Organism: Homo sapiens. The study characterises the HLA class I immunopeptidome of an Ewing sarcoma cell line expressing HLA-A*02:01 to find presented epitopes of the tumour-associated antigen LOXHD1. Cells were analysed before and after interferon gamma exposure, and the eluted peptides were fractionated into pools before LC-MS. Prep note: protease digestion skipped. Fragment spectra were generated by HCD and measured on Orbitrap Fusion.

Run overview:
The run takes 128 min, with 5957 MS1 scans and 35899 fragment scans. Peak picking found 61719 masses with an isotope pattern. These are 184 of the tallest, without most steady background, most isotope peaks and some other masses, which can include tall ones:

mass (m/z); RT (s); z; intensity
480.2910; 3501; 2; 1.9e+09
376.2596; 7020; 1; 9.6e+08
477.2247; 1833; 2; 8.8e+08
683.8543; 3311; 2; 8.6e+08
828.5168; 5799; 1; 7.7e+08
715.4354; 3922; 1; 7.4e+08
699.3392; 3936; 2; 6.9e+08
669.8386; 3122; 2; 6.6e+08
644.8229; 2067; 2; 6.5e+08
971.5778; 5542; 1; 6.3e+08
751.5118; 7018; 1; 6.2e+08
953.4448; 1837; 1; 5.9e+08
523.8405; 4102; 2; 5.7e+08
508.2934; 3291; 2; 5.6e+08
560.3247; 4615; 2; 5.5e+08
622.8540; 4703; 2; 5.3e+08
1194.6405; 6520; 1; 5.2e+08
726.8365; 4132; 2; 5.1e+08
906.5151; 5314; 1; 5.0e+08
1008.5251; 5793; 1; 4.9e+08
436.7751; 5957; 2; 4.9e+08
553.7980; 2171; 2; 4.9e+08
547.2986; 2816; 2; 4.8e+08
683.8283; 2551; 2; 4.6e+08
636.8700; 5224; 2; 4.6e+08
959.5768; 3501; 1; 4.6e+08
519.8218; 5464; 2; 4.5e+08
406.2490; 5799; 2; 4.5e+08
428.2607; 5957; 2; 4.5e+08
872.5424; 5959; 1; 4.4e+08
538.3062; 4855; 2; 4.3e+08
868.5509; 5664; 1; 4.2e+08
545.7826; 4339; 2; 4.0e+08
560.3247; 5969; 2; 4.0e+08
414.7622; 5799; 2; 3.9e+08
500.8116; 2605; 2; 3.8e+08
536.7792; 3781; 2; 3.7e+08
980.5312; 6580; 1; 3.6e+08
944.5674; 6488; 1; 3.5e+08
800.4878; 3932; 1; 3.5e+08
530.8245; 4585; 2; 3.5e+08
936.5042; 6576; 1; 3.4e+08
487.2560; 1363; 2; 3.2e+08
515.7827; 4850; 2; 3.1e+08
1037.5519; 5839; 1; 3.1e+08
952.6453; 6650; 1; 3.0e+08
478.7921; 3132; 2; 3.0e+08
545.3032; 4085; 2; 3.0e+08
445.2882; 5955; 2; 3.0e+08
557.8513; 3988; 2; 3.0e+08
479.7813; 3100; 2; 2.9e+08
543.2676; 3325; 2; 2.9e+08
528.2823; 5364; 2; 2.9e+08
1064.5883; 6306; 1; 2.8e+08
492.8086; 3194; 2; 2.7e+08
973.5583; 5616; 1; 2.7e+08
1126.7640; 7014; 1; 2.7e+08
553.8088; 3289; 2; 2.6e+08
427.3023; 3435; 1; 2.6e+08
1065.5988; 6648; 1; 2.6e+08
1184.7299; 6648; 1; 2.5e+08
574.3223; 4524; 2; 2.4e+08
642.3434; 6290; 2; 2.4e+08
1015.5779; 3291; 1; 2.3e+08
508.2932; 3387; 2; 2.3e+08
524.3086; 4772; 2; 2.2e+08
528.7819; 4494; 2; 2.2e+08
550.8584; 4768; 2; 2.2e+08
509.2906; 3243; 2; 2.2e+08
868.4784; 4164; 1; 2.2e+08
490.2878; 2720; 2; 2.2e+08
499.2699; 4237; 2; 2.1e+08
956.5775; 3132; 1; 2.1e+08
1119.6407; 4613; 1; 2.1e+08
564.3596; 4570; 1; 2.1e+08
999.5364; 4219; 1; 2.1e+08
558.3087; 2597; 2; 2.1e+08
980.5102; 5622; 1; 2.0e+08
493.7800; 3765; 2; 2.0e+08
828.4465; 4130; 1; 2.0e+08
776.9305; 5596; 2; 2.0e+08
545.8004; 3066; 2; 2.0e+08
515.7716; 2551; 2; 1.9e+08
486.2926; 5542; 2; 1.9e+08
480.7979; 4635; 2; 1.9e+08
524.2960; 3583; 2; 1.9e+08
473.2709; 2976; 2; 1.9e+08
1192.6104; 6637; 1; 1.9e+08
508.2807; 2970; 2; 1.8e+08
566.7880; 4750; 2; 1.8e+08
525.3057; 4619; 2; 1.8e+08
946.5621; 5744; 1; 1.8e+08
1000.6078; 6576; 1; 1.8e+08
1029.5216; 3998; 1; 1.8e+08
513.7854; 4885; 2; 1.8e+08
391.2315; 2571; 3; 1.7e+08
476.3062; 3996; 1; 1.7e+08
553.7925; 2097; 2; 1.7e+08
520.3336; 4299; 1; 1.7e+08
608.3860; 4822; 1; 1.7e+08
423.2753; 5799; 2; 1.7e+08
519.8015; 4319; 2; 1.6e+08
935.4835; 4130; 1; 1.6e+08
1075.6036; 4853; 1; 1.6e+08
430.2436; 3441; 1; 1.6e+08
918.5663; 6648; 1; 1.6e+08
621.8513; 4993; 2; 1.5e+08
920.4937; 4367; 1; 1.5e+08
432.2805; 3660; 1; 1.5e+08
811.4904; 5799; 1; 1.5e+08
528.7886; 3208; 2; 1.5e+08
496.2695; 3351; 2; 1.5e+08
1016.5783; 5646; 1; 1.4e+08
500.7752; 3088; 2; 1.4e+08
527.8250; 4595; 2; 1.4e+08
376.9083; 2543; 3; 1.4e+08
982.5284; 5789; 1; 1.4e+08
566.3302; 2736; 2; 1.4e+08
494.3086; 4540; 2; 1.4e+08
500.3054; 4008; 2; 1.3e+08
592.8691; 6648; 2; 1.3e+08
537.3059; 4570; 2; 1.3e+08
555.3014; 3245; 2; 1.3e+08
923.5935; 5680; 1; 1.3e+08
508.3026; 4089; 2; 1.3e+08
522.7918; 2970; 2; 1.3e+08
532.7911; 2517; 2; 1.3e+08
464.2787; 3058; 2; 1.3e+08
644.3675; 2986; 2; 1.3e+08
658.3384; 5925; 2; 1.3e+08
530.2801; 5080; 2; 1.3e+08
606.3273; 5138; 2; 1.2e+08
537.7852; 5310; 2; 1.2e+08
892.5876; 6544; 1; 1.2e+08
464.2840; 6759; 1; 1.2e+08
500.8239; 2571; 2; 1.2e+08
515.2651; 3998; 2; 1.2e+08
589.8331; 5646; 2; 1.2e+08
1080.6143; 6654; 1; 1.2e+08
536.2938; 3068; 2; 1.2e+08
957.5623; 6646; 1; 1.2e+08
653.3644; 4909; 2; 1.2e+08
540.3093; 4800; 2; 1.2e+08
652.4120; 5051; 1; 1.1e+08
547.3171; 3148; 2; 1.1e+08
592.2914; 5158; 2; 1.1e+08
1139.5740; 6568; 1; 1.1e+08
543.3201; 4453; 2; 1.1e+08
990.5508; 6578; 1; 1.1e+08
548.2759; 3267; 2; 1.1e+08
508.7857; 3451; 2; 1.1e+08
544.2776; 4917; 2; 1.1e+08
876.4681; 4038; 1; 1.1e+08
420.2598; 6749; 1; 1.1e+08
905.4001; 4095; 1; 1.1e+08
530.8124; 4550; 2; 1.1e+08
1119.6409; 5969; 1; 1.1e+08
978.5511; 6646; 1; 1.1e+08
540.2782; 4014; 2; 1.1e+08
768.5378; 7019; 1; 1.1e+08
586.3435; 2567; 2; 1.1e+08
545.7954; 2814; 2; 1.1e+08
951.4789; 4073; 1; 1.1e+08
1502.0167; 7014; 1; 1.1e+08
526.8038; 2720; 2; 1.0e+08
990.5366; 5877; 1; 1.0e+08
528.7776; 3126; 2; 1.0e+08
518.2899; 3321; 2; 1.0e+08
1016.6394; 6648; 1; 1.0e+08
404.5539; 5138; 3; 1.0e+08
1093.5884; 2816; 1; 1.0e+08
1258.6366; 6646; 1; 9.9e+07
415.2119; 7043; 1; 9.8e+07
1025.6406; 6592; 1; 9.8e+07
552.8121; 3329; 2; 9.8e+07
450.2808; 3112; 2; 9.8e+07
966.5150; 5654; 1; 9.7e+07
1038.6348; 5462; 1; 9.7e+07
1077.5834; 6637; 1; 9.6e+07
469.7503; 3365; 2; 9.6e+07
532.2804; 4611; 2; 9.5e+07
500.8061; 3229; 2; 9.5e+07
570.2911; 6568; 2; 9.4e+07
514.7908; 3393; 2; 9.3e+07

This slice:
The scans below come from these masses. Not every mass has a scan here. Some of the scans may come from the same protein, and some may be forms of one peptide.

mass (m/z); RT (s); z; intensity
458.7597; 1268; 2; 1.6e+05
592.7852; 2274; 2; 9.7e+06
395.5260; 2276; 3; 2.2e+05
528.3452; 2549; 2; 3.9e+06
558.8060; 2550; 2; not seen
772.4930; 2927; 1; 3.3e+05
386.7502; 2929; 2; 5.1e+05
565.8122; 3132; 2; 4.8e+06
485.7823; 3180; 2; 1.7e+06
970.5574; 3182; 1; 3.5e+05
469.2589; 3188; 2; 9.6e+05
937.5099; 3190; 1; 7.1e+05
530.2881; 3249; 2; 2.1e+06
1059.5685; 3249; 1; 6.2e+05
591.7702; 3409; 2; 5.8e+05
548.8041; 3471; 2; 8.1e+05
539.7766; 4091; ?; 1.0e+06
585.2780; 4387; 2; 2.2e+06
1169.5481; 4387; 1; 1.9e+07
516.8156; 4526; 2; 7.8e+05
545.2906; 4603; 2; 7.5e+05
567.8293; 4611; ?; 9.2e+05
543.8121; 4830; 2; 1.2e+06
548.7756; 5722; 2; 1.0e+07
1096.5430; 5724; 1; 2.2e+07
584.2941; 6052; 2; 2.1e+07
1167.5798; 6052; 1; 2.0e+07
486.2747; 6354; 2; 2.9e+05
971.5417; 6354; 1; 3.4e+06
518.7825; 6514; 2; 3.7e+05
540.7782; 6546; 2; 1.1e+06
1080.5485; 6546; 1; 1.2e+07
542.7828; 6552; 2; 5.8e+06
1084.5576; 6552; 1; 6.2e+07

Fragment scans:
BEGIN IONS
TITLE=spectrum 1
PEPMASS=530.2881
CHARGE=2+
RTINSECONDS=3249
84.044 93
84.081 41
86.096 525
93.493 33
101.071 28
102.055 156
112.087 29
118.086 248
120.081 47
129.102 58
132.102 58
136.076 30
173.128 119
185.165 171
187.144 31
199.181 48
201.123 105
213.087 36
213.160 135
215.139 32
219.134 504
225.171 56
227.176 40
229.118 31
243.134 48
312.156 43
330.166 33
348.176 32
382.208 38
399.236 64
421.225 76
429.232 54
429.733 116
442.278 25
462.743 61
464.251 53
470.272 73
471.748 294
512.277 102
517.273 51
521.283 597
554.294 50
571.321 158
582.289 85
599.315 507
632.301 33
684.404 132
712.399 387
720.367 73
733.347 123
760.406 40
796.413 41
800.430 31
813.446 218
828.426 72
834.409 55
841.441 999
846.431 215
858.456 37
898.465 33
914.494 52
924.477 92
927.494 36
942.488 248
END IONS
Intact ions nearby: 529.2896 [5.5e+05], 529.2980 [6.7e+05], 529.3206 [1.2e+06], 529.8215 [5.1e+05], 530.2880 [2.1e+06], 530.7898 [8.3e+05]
Interpreted peaks: y1 +V (118.086), y2 +T (219.134), y3 +E (348.176), b3 +RLE (399.236), b4 +A (470.272), b5 +E (599.315), b6 +L (712.399), b7 +E (841.441), b7++ (421.225), b8 +T (942.488), b8++ (471.748), y2-H2O (201.123), y3-H2O (330.166), b3-NH3 (382.208), b5-NH3 (582.289), b8-H2O (924.477), b8-H2O++ (462.743), a4 (442.278), a5 (571.321), a6 (684.404), a7 (813.446), a8 (914.494), prec-H2O++ (521.283), internal LE-CO (215.139), internal LE (243.134), immonium E-H2O (84.044), immonium L/I (86.096), immonium E (102.055), immonium R-NH3 (112.087)
What it could be:
#1 RLEAELETV | very strong

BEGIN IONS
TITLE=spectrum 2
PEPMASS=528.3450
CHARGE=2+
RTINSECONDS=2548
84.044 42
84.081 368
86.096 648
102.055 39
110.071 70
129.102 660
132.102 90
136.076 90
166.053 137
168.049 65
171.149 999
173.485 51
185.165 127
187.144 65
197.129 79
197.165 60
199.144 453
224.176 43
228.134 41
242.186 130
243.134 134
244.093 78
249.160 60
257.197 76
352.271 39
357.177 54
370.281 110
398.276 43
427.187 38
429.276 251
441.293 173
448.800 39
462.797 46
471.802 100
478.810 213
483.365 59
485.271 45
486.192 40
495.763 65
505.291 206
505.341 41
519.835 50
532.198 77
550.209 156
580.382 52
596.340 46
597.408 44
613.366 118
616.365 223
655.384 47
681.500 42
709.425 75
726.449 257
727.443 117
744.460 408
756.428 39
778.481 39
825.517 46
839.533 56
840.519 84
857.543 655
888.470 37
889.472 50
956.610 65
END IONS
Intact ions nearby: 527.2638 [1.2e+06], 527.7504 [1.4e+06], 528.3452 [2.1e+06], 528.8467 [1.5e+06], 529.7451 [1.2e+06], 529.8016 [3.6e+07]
Interpreted peaks: y1 +I (132.102), y5 (616.365), y6 +K (744.460), y7 +I (857.543), y7++ (429.276), y8 +V (956.610), y8++ (478.810), b2 +VV (199.144), b6 (681.500), b7++ +N (398.276), b8++ +E (462.797), y2-H2O (243.134), y3-H2O (357.177), y6-H2O (726.449), y7-H2O (839.533), y7-NH3 (840.519), a2 (171.149), prec-NH3++ (519.835), internal LN (228.134), internal IK (242.186), internal NE (244.093), internal KK (257.197), internal IKK (370.281), internal IKKL (483.365), internal KLNE (485.271), immonium E-H2O (84.044), immonium K-NH3 (84.081), immonium L/I (86.096), immonium E (102.055)
What it could be:
#1 VVIKKLNEI | very strong

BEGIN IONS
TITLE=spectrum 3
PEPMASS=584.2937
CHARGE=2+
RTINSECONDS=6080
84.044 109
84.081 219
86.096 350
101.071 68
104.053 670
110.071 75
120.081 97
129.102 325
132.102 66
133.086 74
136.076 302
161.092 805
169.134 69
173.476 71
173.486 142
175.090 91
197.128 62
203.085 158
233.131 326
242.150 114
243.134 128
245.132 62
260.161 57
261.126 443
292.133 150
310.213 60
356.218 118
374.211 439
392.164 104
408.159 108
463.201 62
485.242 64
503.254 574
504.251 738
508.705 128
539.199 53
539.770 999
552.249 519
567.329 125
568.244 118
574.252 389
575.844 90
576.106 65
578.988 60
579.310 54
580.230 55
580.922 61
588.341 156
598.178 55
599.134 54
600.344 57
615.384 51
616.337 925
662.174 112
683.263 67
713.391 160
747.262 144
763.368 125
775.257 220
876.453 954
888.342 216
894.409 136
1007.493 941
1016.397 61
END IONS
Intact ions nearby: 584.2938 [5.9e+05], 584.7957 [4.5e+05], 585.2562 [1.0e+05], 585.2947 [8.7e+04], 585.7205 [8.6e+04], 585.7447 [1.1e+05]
Interpreted peaks: y2 +AA (161.092), y3 +M (292.133), y5 +PY (552.249), b2 +M[+15.9949]L (261.126), b3 +L (374.211), b4 +E (503.254), b5 +I (616.337), b6 +P (713.391), b7 +Y (876.453), b8 +M (1007.493), b2-CH4SO (197.128), b3-CH4SO (310.213), b4-H2O (485.242), a2 (233.131), a5 (588.341), internal MA-CO (175.090), internal MA (203.085), internal LE (243.134), internal LLE (356.218), internal PYM (392.164), internal PYMA (463.201), immonium E-H2O (84.044), immonium L/I (86.096), immonium M (104.053), immonium Y (136.076)
What it could be:
#1 M[+15.9949]LLEIPYMAA | very strong

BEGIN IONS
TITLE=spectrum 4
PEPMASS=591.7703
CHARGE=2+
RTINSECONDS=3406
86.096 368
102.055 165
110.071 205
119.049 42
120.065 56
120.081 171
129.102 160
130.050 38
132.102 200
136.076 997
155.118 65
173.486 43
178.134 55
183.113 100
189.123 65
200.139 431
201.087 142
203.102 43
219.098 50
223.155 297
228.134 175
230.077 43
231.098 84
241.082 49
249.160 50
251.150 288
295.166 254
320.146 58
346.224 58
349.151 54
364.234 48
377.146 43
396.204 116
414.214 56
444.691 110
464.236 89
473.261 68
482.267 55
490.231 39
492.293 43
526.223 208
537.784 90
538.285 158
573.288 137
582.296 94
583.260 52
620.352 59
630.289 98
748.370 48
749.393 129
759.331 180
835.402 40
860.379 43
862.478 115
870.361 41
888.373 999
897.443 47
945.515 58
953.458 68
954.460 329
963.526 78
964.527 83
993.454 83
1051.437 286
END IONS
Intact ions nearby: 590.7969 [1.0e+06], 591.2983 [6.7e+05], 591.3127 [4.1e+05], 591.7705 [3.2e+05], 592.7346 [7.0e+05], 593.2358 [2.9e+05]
Interpreted peaks: y1 +L (132.102), y2 +Y (295.166), b2 +HI (251.150), b3 +Y (414.214), b5 +SE (630.289), b6 +E (759.331), b7 +E (888.373), b7++ (444.691), b8 +Y (1051.437), b8++ (526.223), b3-H2O (396.204), b7-H2O (870.361), a2 (223.155), a7 (860.379), prec-NH3++ (583.260), immonium L/I (86.096), immonium E (102.055), immonium H (110.071), immonium Y (136.076)
What it could be:
#1 HIYSEEEYL | very strong
Likely co-fragmented peptide: HLLQQELTEA (2+), giving y2 (219.098), y3 (320.146), b3 (364.234), b4 (492.293), b5 (620.352), b6 (749.393), b7 (862.478), b8 (963.526)

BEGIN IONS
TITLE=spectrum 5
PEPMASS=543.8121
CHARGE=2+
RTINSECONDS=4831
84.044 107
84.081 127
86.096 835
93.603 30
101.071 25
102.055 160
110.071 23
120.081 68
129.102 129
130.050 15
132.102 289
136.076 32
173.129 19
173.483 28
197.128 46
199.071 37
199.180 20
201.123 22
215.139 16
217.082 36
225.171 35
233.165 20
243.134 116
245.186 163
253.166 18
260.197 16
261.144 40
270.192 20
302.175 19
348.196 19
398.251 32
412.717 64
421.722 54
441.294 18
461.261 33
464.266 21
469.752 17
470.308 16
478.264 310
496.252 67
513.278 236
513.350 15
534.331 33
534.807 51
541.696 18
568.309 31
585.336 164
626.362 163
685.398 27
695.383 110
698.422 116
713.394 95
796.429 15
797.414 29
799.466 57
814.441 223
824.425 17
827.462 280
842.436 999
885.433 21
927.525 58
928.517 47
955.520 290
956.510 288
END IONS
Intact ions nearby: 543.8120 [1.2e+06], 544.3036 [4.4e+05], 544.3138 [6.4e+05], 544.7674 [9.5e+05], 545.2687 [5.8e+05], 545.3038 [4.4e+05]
Interpreted peaks: y1 +L (132.102), y2 +L (245.186), y4 +SE (461.261), b2 +RL (270.192), b3 +Q (398.251), b4 +D (513.278), b5 +I (626.362), b6 +S (713.394), b7 +E (842.436), b7++ (421.722), b8 +L (955.520), b8++ (478.264), b2-NH3 (253.166), b4-NH3 (496.252), b6-H2O (695.383), b6-H2O++ (348.196), b7-H2O (824.425), b7-H2O++ (412.717), b8-NH3++ (469.752), a6 (685.398), a7 (814.441), a8 (927.525), prec-H2O++ (534.807), internal IS-CO (173.129), internal SE-H2O (199.071), internal IS (201.123), internal EL-CO (215.139), internal SE (217.082), internal EL (243.134), immonium E-H2O (84.044), immonium L/I (86.096), immonium Q (101.071), immonium E (102.055)
What it could be:
#1 RLQDISELL | strong

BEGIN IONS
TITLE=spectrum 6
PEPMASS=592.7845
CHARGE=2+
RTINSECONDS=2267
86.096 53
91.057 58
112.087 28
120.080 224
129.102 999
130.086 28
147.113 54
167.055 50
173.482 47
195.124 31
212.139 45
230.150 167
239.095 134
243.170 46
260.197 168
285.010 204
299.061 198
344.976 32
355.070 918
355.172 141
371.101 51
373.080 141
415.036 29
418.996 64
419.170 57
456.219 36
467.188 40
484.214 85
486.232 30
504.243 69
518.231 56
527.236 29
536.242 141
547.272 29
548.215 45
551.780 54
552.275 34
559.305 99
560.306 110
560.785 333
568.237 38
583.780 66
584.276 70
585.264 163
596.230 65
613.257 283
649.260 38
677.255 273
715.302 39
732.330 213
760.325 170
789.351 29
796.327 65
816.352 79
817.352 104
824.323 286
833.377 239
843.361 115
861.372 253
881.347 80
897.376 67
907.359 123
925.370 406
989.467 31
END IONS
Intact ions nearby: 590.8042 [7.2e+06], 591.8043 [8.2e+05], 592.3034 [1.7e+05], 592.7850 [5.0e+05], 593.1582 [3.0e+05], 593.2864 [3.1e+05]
Interpreted peaks: y2 +KI (260.197), b3 +RM[+15.9949]D (419.170), b4 +E (548.215), b5 +E (677.255), b6 +F (824.323), b7 +T (925.370), b8++ +K (527.236), y2-NH3 (243.170), b3-CH4SO (355.172), b4-CH4SO (484.214), b5-CH4SO (613.257), b6-CH4SO (760.325), b7-CH4SO (861.372), b7-H2O (907.359), b8-CH4SO (989.467), b8-H2O++ (518.231), a5 (649.260), a6 (796.327), a7 (897.376), prec-CH4SO++ (560.785), prec-H2O++ (583.780), immonium L/I (86.096), immonium R-NH3 (112.087), immonium F (120.080), prec-H2O++ isotope (584.276)
What it could be:
#1 RM[+15.9949]DEEFTKI | very strong

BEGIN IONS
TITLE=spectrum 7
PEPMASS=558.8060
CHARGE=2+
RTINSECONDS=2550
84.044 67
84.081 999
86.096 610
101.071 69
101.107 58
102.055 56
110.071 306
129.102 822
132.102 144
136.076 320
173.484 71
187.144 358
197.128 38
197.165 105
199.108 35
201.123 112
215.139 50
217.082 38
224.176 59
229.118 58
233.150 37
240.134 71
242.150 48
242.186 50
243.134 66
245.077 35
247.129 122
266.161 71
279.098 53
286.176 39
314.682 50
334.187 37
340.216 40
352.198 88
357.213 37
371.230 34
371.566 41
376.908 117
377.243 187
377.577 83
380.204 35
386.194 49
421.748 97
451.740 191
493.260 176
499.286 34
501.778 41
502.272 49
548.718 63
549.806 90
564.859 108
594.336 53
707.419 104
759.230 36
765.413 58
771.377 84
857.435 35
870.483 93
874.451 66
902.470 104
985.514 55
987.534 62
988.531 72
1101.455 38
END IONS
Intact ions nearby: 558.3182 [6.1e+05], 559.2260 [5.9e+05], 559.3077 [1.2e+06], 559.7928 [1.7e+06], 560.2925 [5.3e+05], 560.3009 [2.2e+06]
Interpreted peaks: y1 +I (132.102), y2 +D (247.129), y6 (765.413), y7 +H (902.470), y7++ (451.740), b2 +TL (215.139), b3 +H (352.198), b5 +KN (594.336), b6 +I (707.419), b7 +Y (870.483), b8 +D (985.514), b8++ (493.260), y2-H2O (229.118), b2-H2O (197.128), b3-H2O (334.187), a2 (187.144), prec-H2O++ (549.806), internal HK (266.161), internal YD (279.098), internal HKN (380.204), immonium K-NH3 (84.081), immonium L/I (86.096), immonium K (101.107), immonium H (110.071), immonium Y (136.076)
What it could be:
#1 TLHKNIYDI | very strong

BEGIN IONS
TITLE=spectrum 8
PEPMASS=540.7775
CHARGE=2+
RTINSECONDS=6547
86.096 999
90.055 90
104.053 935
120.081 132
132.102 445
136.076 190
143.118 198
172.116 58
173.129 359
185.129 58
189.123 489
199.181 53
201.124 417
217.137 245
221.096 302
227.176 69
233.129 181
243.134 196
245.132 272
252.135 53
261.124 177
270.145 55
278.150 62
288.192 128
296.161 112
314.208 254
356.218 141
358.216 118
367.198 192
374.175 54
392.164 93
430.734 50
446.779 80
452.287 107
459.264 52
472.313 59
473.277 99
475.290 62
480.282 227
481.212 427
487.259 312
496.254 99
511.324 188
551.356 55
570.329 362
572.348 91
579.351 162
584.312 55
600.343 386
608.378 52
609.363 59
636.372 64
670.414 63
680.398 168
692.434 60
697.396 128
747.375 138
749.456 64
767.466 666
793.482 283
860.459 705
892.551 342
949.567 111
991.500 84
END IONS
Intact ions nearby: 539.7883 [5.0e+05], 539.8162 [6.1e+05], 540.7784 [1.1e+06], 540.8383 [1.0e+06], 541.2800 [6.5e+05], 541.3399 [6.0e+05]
Interpreted peaks: y1 +A (90.055), y2 +M (221.096), y4 +PY (481.212), b2 +ML (245.132), b3 +L (358.216), b4 +E (487.259), b5 +I (600.343), b6 +P (697.396), b7 +Y (860.459), b8 +M (991.500), a2 (217.137), a4 (459.264), a5 (572.348), internal LLE (356.218), internal PYM (392.164), immonium L/I (86.096), immonium M (104.053), immonium Y (136.076)
What it could be:
#1 MLLEIPYMA | very strong
Likely co-fragmented peptide: SLLPPTALVGL (2+), giving y1 (132.102), y2 (189.123), b2 (201.124), y3 (288.192), b3 (314.208), y5 (472.313), b6 (609.363), y7 (670.414), b7 (680.398), y8 (767.466), b8 (793.482), b9 (892.551), b10 (949.567)

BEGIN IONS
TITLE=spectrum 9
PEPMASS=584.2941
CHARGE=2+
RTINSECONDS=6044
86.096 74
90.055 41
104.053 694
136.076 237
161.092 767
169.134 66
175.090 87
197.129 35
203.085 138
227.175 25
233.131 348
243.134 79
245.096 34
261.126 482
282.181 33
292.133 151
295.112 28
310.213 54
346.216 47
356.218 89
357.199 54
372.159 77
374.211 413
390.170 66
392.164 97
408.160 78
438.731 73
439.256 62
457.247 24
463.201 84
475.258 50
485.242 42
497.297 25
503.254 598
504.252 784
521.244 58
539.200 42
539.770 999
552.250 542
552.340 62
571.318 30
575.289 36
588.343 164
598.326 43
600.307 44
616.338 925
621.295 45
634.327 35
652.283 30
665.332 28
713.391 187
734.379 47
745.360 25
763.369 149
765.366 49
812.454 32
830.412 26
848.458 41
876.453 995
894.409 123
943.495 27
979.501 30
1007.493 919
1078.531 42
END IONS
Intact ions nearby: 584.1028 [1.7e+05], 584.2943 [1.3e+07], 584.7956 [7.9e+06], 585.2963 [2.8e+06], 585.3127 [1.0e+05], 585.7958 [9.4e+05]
Same precursor as scan 3. Recurring here: scan 3's b4, b5, b6, b7, b8, y2, y3 and y5.
Interpreted peaks: y1 +A (90.055), y2 +A (161.092), y3 +M (292.133), y5 +PY (552.250), y6 +I (665.332), b2 +M[+15.9949]L (261.126), b3 +L (374.211), b4 +E (503.254), b5 +I (616.338), b6 +P (713.391), b7 +Y (876.453), b8 +M (1007.493), b9 +A (1078.531), b2-CH4SO (197.129), b3-CH4SO (310.213), b4-CH4SO (439.256), b4-H2O (485.242), b5-CH4SO (552.340), b5-H2O (598.326), b7-CH4SO (812.454), b8-CH4SO (943.495), a2 (233.131), a3 (346.216), a4 (475.258), a5 (588.343), a7 (848.458), a8 (979.501), prec-H2O++ (575.289), internal MA-CO (175.090), internal MA (203.085), internal LL (227.175), internal LE (243.134), internal YM (295.112), internal LLE (356.218), internal PYM (392.164), internal PYMA (463.201), immonium L/I (86.096), immonium M (104.053), immonium Y (136.076)
What it could be:
#1 M[+15.9949]LLEIPYMAA | very strong

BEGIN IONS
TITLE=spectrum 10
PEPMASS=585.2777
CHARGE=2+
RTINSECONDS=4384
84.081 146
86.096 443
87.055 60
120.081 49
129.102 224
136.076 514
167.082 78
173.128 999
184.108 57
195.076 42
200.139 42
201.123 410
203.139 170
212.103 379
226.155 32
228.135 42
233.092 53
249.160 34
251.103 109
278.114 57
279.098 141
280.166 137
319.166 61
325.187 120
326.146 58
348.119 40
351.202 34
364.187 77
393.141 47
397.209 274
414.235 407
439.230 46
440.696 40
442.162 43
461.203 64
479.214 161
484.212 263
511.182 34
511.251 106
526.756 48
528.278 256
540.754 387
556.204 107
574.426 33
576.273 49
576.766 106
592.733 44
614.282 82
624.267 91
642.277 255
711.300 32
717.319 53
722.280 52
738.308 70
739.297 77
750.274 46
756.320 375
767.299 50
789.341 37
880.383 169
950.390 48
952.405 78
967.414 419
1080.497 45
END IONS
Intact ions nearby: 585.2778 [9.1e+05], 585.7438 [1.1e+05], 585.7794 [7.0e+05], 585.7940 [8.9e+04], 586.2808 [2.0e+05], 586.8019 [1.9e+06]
Interpreted peaks: y2 +LA (203.139), y4 +PN (414.235), y5 +N (528.278), b2 +SL (201.123), b3 +Y (364.187), b4 +D (479.214), b5 +Y (642.277), b6 +N (756.320), b8 +PN (967.414), b9 +L (1080.497), y4-NH3 (397.209), y5-NH3 (511.251), y7-NH3 (789.341), y8-NH3 (952.405), b4-H2O (461.203), b5-H2O (624.267), b6-H2O (738.308), b6-NH3 (739.297), b8-NH3 (950.390), a2 (173.128), a5 (614.282), prec-H2O++ (576.273), prec-NH3++ (576.766), internal NP-CO (184.108), internal NL-CO (200.139), internal NP (212.103), internal NL (228.135), internal YD-CO (251.103), internal YN (278.114), internal YD (279.098), internal PNL (325.187), internal NPN (326.146), internal DYN (393.141), internal NPNL (439.230), internal YDY (442.162), internal YDYN (556.204), immonium L/I (86.096), immonium N (87.055), immonium Y (136.076)
What it could be:
#1 SLYDYNPNLA | very strong

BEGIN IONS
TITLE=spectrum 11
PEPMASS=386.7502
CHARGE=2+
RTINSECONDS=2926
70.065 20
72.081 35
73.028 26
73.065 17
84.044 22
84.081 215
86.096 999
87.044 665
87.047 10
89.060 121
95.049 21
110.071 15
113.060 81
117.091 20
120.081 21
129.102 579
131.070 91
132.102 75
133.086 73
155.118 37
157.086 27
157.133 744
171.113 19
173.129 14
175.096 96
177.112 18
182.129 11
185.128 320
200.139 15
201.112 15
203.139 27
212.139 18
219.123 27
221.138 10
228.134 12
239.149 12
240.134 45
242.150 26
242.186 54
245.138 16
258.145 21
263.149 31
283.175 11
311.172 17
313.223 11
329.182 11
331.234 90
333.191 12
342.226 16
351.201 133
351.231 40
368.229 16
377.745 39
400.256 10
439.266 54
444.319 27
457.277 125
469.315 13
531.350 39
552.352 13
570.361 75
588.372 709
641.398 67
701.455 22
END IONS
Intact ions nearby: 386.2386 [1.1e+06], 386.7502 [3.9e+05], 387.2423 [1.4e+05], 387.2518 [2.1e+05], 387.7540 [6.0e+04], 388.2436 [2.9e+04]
Interpreted peaks: y1 +I (132.102), y2 +A (203.139), y3 +K (331.234), y4 +I (444.319), y5 +S (531.350), y6 +G (588.372), y7 +L (701.455), y7++ (351.231), b2 +AL (185.128), b3 +G (242.150), b4 +S (329.182), b6 +IK (570.361), b7 +A (641.398), y3-H2O (313.223), y7-H2O++ (342.226), b4-H2O (311.172), b6-H2O (552.352), a2 (157.133), prec-H2O++ (377.745), internal LG (171.113), internal KA (200.139), internal LGS-H2O (240.134), internal IK (242.186), internal LGS (258.145), internal SIKA (400.256), immonium K-NH3 (84.081), immonium L/I (86.096)
What it could be:
#1 ALGSIKAI | strong
#2 AIGSKIIA | very weak
Different peptides fit this precursor.

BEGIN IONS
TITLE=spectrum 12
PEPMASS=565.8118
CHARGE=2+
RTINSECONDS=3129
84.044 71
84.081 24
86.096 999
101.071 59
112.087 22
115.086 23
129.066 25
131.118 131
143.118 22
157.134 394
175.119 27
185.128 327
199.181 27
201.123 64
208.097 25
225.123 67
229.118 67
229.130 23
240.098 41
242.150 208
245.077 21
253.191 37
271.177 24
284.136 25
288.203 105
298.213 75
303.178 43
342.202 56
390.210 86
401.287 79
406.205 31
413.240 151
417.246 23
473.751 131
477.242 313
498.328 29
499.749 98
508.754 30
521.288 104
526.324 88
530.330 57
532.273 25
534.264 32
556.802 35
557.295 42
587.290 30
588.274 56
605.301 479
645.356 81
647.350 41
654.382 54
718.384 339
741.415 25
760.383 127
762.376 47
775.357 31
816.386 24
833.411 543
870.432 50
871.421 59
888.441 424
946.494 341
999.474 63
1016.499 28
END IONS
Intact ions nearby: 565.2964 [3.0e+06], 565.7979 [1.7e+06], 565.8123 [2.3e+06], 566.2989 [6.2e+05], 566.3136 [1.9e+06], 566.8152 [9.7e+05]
Interpreted peaks: y3 +GRA (303.178), y4 +S (390.210), y5 +S (477.242), y6 +Q (605.301), y7 +I (718.384), y8 +D (833.411), y9 +L (946.494), y9++ (473.751), b2 +AL (185.128), b3 +L (298.213), b4 +D (413.240), b5 +I (526.324), b6 +Q (654.382), b7 +S (741.415), b10++ +SGR (521.288), y2-NH3 (229.130), y6-H2O (587.290), y6-NH3 (588.274), y8-NH3 (816.386), a2 (157.134), a5 (498.328), prec-H2O++ (556.802), prec-NH3++ (557.295), internal LD-CO (201.123), internal LD (229.118), internal LLD (342.202), immonium Q-NH3 (84.044), immonium L/I (86.096), immonium Q (101.071), immonium R-NH3 (112.087)
What it could be:
#1 ALLDIQSSGRA | very strong
Likely co-fragmented peptide: IQQDDEIRL (2+), giving b2 (242.150), y2 (288.203), y3 (401.287), y4 (530.330), y5 (645.356), y6 (760.383), y7 (888.441), y8 (1016.499)

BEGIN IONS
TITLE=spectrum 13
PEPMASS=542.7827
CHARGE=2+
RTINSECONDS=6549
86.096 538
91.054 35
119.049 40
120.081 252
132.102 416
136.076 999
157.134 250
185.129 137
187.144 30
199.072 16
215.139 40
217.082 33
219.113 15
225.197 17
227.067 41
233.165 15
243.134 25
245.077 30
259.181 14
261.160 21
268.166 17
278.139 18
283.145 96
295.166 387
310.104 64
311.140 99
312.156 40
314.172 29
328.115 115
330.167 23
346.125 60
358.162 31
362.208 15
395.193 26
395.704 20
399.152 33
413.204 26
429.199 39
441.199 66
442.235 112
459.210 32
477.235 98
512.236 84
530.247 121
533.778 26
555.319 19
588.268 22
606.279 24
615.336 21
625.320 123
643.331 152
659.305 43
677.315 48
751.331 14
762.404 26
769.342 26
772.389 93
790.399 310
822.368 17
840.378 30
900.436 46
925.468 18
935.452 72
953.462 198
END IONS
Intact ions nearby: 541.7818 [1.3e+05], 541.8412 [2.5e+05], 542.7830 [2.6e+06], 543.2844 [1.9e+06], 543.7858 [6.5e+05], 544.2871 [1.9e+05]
Interpreted peaks: y1 +L (132.102), y2 +Y (295.166), y3 +F (442.235), y4 +I (555.319), y7 +EDT (900.436), b2 +AI (185.129), b3 +E (314.172), b4 +D (429.199), b5 +T (530.247), b6 +I (643.331), b7 +F (790.399), b8 +Y (953.462), b5-H2O (512.236), b6-H2O (625.320), b7-H2O (772.389), b8-H2O (935.452), a2 (157.134), a6 (615.336), a7 (762.404), a8 (925.468), prec-H2O++ (533.778), internal TI-CO (187.144), internal DT-H2O (199.072), internal TI (215.139), internal DT (217.082), internal ED-H2O (227.067), internal IF-CO (233.165), internal IE (243.134), internal ED (245.077), internal IF (261.160), internal FY-CO (283.145), internal FY (311.140), internal DTI-H2O (312.156), internal EDT-H2O (328.115), internal DTI (330.167), internal EDT (346.125), internal IED (358.162), internal TIF (362.208), internal IEDT (459.210), internal DTIF (477.235), immonium L/I (86.096), immonium F (120.081), immonium Y (136.076)
What it could be:
#1 AIEDTIFYL | very strong

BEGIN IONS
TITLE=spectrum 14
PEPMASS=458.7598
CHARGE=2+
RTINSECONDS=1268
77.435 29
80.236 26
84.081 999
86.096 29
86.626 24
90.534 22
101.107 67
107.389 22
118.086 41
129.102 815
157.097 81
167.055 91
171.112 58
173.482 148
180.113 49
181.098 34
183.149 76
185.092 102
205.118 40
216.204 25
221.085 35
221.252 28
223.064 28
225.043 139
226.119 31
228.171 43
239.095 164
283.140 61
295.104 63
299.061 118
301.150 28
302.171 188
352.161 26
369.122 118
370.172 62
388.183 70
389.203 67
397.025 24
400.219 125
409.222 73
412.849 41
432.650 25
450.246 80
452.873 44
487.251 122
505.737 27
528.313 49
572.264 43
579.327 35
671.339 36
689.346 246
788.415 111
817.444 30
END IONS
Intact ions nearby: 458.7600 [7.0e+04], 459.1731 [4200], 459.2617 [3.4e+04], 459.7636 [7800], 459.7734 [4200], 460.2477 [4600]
Interpreted peaks: y1 +V (118.086), y2 +S (205.118), y3 +P (302.171), y4 +S (389.203), y7 +GDK (689.346), y8 +V (788.415), b2 +KV (228.171), b4 +GD (400.219), b5 +K (528.313), y7-H2O (671.339), a1 (101.107), prec-NH3++ (450.246), internal GDK (301.150), internal GDKS (388.183), immonium K-NH3 (84.081)
What it could be:
#1 KVGDKSPSV | very strong

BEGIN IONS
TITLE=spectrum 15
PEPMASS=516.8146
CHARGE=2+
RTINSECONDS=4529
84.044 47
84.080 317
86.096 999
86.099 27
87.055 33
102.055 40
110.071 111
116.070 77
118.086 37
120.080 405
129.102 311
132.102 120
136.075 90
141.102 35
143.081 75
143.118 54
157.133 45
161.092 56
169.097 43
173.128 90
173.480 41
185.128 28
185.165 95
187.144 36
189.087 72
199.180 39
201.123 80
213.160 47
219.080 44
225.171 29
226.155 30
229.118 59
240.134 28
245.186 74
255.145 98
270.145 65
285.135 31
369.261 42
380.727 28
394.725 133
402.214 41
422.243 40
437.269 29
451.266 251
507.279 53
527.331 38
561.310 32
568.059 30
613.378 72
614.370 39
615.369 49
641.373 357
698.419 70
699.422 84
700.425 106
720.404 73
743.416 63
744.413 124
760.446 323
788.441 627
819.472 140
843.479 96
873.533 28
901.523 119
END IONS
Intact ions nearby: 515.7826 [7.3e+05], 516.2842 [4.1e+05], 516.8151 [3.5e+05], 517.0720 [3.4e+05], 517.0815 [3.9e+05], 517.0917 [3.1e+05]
Interpreted peaks: y1 +L (132.102), y2 +I (245.186), b3 +RIV (369.261), b5 +TG (527.331), b6 +N (641.373), b7 +F (788.441), b7++ (394.725), b8 +I (901.523), b8++ (451.266), a6 (613.378), a7 (760.446), a8 (873.533), internal VT-CO (173.128), internal IV-CO (185.165), internal VT (201.123), internal IV (213.160), immonium L/I (86.096), immonium N (87.055), immonium F (120.080)
What it could be:
#1 RIVTGNFIL | strong

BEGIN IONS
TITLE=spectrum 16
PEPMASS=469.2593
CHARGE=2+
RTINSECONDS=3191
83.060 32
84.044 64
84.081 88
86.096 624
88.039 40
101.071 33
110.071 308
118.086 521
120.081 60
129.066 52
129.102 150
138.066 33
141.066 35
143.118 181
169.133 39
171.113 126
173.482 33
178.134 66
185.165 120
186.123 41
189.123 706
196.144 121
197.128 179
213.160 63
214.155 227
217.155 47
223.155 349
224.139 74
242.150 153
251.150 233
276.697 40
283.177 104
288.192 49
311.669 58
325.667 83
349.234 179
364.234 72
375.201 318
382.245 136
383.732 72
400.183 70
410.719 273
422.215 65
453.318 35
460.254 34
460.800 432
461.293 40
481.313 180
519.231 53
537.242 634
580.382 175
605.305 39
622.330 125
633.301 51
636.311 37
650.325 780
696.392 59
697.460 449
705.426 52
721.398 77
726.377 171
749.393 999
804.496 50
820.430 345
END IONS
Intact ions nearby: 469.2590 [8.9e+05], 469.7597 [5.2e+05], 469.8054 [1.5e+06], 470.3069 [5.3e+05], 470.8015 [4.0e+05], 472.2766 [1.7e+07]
Interpreted peaks: y1 +V (118.086), y2 +A (189.123), y3 +V (288.192), b2 +HI (251.150), b4 +GN (422.215), b5 +D (537.242), b6 +I (650.325), b6++ (325.667), b7 +V (749.393), b7++ (375.201), b8 +A (820.430), b8++ (410.719), y2-H2O (171.113), b5-H2O (519.231), b6-NH3 (633.301), a2 (223.155), a6 (622.330), a7 (721.398), prec-H2O++ (460.254), internal IV-CO (185.165), internal IV (213.160), internal IGND (400.183), immonium L/I (86.096), immonium D (88.039), immonium H (110.071)
What it could be:
#1 HIGNDIVAV | very strong

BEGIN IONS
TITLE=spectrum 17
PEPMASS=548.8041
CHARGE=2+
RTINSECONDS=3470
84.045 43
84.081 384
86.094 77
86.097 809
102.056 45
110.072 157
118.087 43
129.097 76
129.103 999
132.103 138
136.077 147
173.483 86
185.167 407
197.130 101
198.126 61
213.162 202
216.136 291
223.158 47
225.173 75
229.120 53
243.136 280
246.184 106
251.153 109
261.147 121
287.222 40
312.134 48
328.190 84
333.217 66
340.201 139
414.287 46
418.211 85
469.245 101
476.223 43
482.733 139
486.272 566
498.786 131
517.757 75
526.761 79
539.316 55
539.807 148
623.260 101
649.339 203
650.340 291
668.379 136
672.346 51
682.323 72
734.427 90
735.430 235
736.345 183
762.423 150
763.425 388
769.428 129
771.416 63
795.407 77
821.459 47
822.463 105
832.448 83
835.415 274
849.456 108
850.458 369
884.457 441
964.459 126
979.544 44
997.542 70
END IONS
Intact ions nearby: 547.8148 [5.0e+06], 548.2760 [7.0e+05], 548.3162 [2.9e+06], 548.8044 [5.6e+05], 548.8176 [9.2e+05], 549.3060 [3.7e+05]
Interpreted peaks: y3 +HLA (340.201), y7 (668.379), y8 +T (769.428), y9 +D (884.457), y10 +L (997.542), b2 +VL (213.162), b3 +D (328.190), a2 (185.167), prec-H2O++ (539.807), immonium L/I (86.097), immonium H (110.072)
What it could be:
#1 VLDTGASIHLA | very strong
Likely co-fragmented peptide: RLTDYISKV (2+), giving y1 (118.087), y2 (246.184), y3 (333.217), b4 (486.272), b5 (649.339), b6 (762.423), b7 (849.456)

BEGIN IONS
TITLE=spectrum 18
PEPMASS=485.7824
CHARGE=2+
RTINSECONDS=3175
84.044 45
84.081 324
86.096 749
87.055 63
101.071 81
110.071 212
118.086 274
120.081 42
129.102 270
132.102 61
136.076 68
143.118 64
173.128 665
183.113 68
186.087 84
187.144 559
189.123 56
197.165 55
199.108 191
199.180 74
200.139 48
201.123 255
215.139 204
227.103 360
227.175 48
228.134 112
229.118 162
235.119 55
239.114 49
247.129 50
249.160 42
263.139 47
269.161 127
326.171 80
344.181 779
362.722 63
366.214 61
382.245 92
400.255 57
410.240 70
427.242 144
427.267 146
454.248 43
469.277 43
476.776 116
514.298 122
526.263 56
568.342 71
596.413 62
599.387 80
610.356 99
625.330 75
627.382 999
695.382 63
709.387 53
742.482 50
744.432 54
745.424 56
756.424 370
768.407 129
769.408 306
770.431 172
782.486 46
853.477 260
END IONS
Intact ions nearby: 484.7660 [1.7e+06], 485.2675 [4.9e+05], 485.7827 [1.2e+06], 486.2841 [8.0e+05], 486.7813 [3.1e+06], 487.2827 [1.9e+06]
Interpreted peaks: y1 +V (118.086), y2 +E (247.129), y3 +P (344.181), b2 +SL (201.123), b4 +KA (400.255), b5 +N (514.298), b6 +I (627.382), b7++ +P (362.722), b8 +E (853.477), b8++ (427.242), y2-H2O (229.118), y3-H2O (326.171), b2-H2O (183.113), b4-H2O (382.245), b6-NH3 (610.356), a2 (173.128), a6 (599.387), prec-H2O++ (476.776), internal AN (186.087), internal PE-CO (199.108), internal KA (200.139), internal PE (227.103), internal NI (228.134), internal LKAN (427.267), immonium E-H2O (84.044), immonium K-NH3 (84.081), immonium L/I (86.096), immonium N (87.055)
What it could be:
#1 SLKANIPEV | very strong

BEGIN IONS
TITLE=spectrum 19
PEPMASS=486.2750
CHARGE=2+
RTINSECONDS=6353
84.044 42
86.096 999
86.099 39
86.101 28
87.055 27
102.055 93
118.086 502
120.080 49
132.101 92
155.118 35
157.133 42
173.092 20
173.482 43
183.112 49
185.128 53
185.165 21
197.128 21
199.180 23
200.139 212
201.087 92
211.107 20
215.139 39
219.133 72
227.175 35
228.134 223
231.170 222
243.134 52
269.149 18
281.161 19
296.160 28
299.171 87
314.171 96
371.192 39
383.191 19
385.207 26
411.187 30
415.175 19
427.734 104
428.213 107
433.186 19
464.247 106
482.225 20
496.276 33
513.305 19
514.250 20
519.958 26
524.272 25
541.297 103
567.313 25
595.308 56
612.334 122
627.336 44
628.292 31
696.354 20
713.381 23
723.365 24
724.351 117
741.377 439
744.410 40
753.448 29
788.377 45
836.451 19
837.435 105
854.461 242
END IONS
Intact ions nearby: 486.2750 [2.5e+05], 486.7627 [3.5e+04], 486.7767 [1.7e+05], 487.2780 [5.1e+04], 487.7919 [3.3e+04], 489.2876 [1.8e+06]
Interpreted peaks: y1 +V (118.086), y2 +L (231.170), y7 (744.410), b2 +NL (228.134), b3 +A (299.171), b4 +E (428.213), b5 +L (541.297), b6 +A (612.334), b7 +E (741.377), b8 +L (854.461), b2-NH3 (211.107), b3-H2O (281.161), b4-NH3 (411.187), b5-NH3 (524.272), b6-NH3 (595.308), b7-H2O (723.365), b7-NH3 (724.351), b8-H2O (836.451), b8-NH3 (837.435), a1 (87.055), a2 (200.139), a5 (513.305), a7 (713.381), internal LA-CO (157.133), internal AE-CO (173.092), internal LA (185.128), internal AE (201.087), internal EL-CO (215.139), internal EL (243.134), internal LAE-H2O (296.160), internal LAE (314.171), internal AELA (385.207), immonium E-H2O (84.044), immonium L/I (86.096), immonium E (102.055)
What it could be:
#1 NLAELAELV | very strong

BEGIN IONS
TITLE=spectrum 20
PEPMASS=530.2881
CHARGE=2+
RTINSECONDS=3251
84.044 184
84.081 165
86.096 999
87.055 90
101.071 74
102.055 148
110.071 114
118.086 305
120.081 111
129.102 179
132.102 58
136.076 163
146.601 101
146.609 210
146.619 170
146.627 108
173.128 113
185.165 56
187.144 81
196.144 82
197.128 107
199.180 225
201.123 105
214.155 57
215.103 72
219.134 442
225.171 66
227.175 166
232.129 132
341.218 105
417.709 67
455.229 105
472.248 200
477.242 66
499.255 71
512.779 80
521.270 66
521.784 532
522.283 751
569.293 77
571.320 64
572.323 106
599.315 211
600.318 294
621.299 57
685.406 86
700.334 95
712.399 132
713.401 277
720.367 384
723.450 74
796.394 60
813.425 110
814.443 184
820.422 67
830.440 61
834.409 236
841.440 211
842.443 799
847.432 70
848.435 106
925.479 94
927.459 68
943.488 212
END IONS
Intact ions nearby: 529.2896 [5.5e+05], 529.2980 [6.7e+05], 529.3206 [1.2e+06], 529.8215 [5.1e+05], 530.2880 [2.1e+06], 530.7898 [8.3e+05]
Same precursor as scan 1 and at about the same time. Shared peaks include that scan's b5, b6, b7, y1 and y2.
Interpreted peaks: y1 +V (118.086), y2 +T (219.134), b5 (599.315), b6 +L (712.399), b7 +E (841.440), y2-H2O (201.123), a5 (571.320), immonium E-H2O (84.044), immonium L/I (86.096), immonium E (102.055)
What it could be:
#1 RLEAELETV | strong
#2 IINGQVSETV | very weak
Different peptides fit this precursor.

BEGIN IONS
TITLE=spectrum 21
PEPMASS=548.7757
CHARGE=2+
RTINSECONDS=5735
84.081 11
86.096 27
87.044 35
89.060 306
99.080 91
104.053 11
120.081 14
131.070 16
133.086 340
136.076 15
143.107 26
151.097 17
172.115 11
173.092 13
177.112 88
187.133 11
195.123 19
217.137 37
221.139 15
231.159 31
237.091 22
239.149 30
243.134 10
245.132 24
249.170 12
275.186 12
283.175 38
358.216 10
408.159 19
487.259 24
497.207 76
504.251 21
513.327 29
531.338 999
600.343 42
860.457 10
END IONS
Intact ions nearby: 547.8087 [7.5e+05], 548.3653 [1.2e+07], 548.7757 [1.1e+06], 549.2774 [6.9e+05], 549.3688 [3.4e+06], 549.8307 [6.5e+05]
Relative to scan 8, this peptide measures about 16.00 Da heavier. Shared peaks include scan 8's b2, b3, b4, b5 and b7. Moved by the same mass: that scan's y2 to 237.091, y4 to 497.207.
Interpreted peaks: y2 +M[+15.9949]A (237.091), y4 +PY (497.207), b2 +ML (245.132), b3 +L (358.216), b4 +E (487.259), b5 +I (600.343), b7 +PY (860.457), y2-CH4SO (173.092), a2 (217.137), immonium L/I (86.096), immonium M (104.053), immonium Y (136.076)
What it could be:
#1 MLLEIPYM[+15.9949]A | strong

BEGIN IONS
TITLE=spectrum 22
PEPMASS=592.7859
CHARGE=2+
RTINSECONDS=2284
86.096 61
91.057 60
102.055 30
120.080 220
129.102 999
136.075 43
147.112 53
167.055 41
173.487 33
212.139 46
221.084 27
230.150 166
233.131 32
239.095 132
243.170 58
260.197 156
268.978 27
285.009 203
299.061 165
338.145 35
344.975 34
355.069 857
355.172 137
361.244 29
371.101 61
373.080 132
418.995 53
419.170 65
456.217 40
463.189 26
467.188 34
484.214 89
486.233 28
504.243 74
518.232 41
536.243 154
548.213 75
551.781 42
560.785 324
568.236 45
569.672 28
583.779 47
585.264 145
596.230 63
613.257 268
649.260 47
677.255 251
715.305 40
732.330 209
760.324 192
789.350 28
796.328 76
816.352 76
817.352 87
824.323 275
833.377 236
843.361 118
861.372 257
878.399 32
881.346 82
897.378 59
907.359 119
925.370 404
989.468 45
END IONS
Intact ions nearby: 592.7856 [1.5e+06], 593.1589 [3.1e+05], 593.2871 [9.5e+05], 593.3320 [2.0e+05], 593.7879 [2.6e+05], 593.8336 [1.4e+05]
The same precursor as scan 6 and at about the same time. The peaks in common include that scan's b3, b4, b5, b6, b7 and y2.
Interpreted peaks: y2 +KI (260.197), y3 +T (361.244), b3 +RM[+15.9949]D (419.170), b4 +E (548.213), b5 +E (677.255), b6 +F (824.323), b7 +T (925.370), b7++ (463.189), y2-NH3 (243.170), b3-CH4SO (355.172), b4-CH4SO (484.214), b5-CH4SO (613.257), b6-CH4SO (760.324), b7-CH4SO (861.372), b7-H2O (907.359), b8-CH4SO (989.468), b8-H2O++ (518.232), a5 (649.260), a6 (796.328), a7 (897.378), prec-CH4SO++ (560.785), prec-H2O++ (583.779), immonium L/I (86.096), immonium E (102.055), immonium F (120.080)
What it could be:
#1 RM[+15.9949]DEEFTKI | very strong

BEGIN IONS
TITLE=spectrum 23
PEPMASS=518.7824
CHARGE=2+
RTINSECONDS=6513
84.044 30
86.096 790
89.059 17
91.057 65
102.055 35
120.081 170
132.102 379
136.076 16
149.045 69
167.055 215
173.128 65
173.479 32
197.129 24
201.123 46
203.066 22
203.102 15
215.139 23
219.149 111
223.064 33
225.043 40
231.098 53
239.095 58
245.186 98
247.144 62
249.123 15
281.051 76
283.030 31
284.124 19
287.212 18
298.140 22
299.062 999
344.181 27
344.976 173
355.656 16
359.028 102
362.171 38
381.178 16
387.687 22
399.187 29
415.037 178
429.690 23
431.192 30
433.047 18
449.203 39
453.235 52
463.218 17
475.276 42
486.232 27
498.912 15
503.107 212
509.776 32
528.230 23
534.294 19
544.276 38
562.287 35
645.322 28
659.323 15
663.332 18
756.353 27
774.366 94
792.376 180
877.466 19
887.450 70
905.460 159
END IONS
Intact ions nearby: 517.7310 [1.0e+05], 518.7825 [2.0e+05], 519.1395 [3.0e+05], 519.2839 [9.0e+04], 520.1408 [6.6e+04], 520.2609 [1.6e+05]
Interpreted peaks: y1 +L (132.102), y2 +L (245.186), y4 +TE (475.276), b2 +FV (247.144), b3 +D (362.171), b4 +S (449.203), b5 +I (562.287), b6 +T (663.332), b7 +E (792.376), b8 +L (905.460), b4-H2O (431.192), b5-H2O (544.276), b6-H2O (645.322), b7-H2O (774.366), b8-H2O (887.450), a2 (219.149), a5 (534.294), a8 (877.466), prec-H2O++ (509.776), internal SI-CO (173.128), internal IT-H2O (197.129), internal SI (201.123), internal DS (203.066), internal TE-CO (203.102), internal IT (215.139), internal TE (231.098), internal ITE (344.181), immonium E-H2O (84.044), immonium L/I (86.096), immonium E (102.055), immonium F (120.081)
What it could be:
#1 FVDSITELL | very strong

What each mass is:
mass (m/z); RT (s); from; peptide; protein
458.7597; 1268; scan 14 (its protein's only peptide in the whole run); KVGDKSPSV; CCDC144BP (rests on one peptide)
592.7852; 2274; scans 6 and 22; RM[+15.9949]DEEFTKI; EIF3CL (or a close relative)
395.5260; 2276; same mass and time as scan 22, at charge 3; RM[+15.9949]DEEFTKI; EIF3CL (or a close relative)
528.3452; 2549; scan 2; VVIKKLNEI; EIF3CL (or a close relative)
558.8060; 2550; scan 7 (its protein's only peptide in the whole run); TLHKNIYDI; MTA1 (rests on one peptide)
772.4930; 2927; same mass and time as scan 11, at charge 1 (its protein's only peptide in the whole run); ALGSIKAI; DBT (rests on one peptide)
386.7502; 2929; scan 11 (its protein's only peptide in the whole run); ALGSIKAI; DBT (rests on one peptide)
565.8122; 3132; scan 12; ALLDIQSSGRA; EIF3CL (or a close relative)
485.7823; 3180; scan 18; SLKANIPEV; TRPC4AP
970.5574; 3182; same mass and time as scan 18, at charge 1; SLKANIPEV; TRPC4AP
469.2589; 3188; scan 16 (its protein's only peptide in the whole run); HIGNDIVAV; RAP1GAP (rests on one peptide)
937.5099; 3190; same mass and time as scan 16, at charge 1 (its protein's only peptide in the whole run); HIGNDIVAV; RAP1GAP (rests on one peptide)
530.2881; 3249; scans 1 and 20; RLEAELETV; CLIP2
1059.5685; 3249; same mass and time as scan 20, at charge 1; RLEAELETV; CLIP2
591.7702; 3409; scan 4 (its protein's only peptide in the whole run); HIYSEEEYL; WDR36 (rests on one peptide)
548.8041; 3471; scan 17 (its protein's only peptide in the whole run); VLDTGASIHLA; EXO5 (rests on one peptide)
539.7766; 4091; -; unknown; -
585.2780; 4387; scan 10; SLYDYNPNLA; EIF3CL (or a close relative)
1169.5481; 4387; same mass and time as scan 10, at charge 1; SLYDYNPNLA; EIF3CL (or a close relative)
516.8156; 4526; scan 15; RIVTGNFIL; FBXO22
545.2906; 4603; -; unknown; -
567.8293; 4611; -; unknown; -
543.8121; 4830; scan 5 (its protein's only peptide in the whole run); RLQDISELL; PPAN (rests on one peptide)
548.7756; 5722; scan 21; MLLEIPYM[+15.9949]A; EIF3CL (or a close relative)
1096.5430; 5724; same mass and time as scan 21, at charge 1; MLLEIPYM[+15.9949]A; EIF3CL (or a close relative)
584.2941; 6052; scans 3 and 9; M[+15.9949]LLEIPYMAA; EIF3CL (or a close relative)
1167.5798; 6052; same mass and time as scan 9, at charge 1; M[+15.9949]LLEIPYMAA; EIF3CL (or a close relative)
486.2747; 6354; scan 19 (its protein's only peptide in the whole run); NLAELAELV; BNIP2 (rests on one peptide)
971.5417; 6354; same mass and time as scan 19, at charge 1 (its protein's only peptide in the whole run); NLAELAELV; BNIP2 (rests on one peptide)
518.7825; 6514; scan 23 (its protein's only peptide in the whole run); FVDSITELL; EXOC6B (rests on one peptide)
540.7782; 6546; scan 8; MLLEIPYMA; EIF3CL (or a close relative)
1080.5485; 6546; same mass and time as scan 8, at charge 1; MLLEIPYMA; EIF3CL (or a close relative)
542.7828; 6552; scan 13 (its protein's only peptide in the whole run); AIEDTIFYL; TSG101 (rests on one peptide)
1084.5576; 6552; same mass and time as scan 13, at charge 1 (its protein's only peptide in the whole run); AIEDTIFYL; TSG101 (rests on one peptide)

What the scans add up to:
- Scans 2, 3, 6, 8, 9, 10, 12, 21 and 22: 6 peptides of Eukaryotic translation initiation factor 3 subunit C-like protein (EIF3CL, B5ME19). These scans cover residues 329-337, 382-391, 451-459, 633-643 and 692-701 of its 914 residues. Each could also come from a close relative.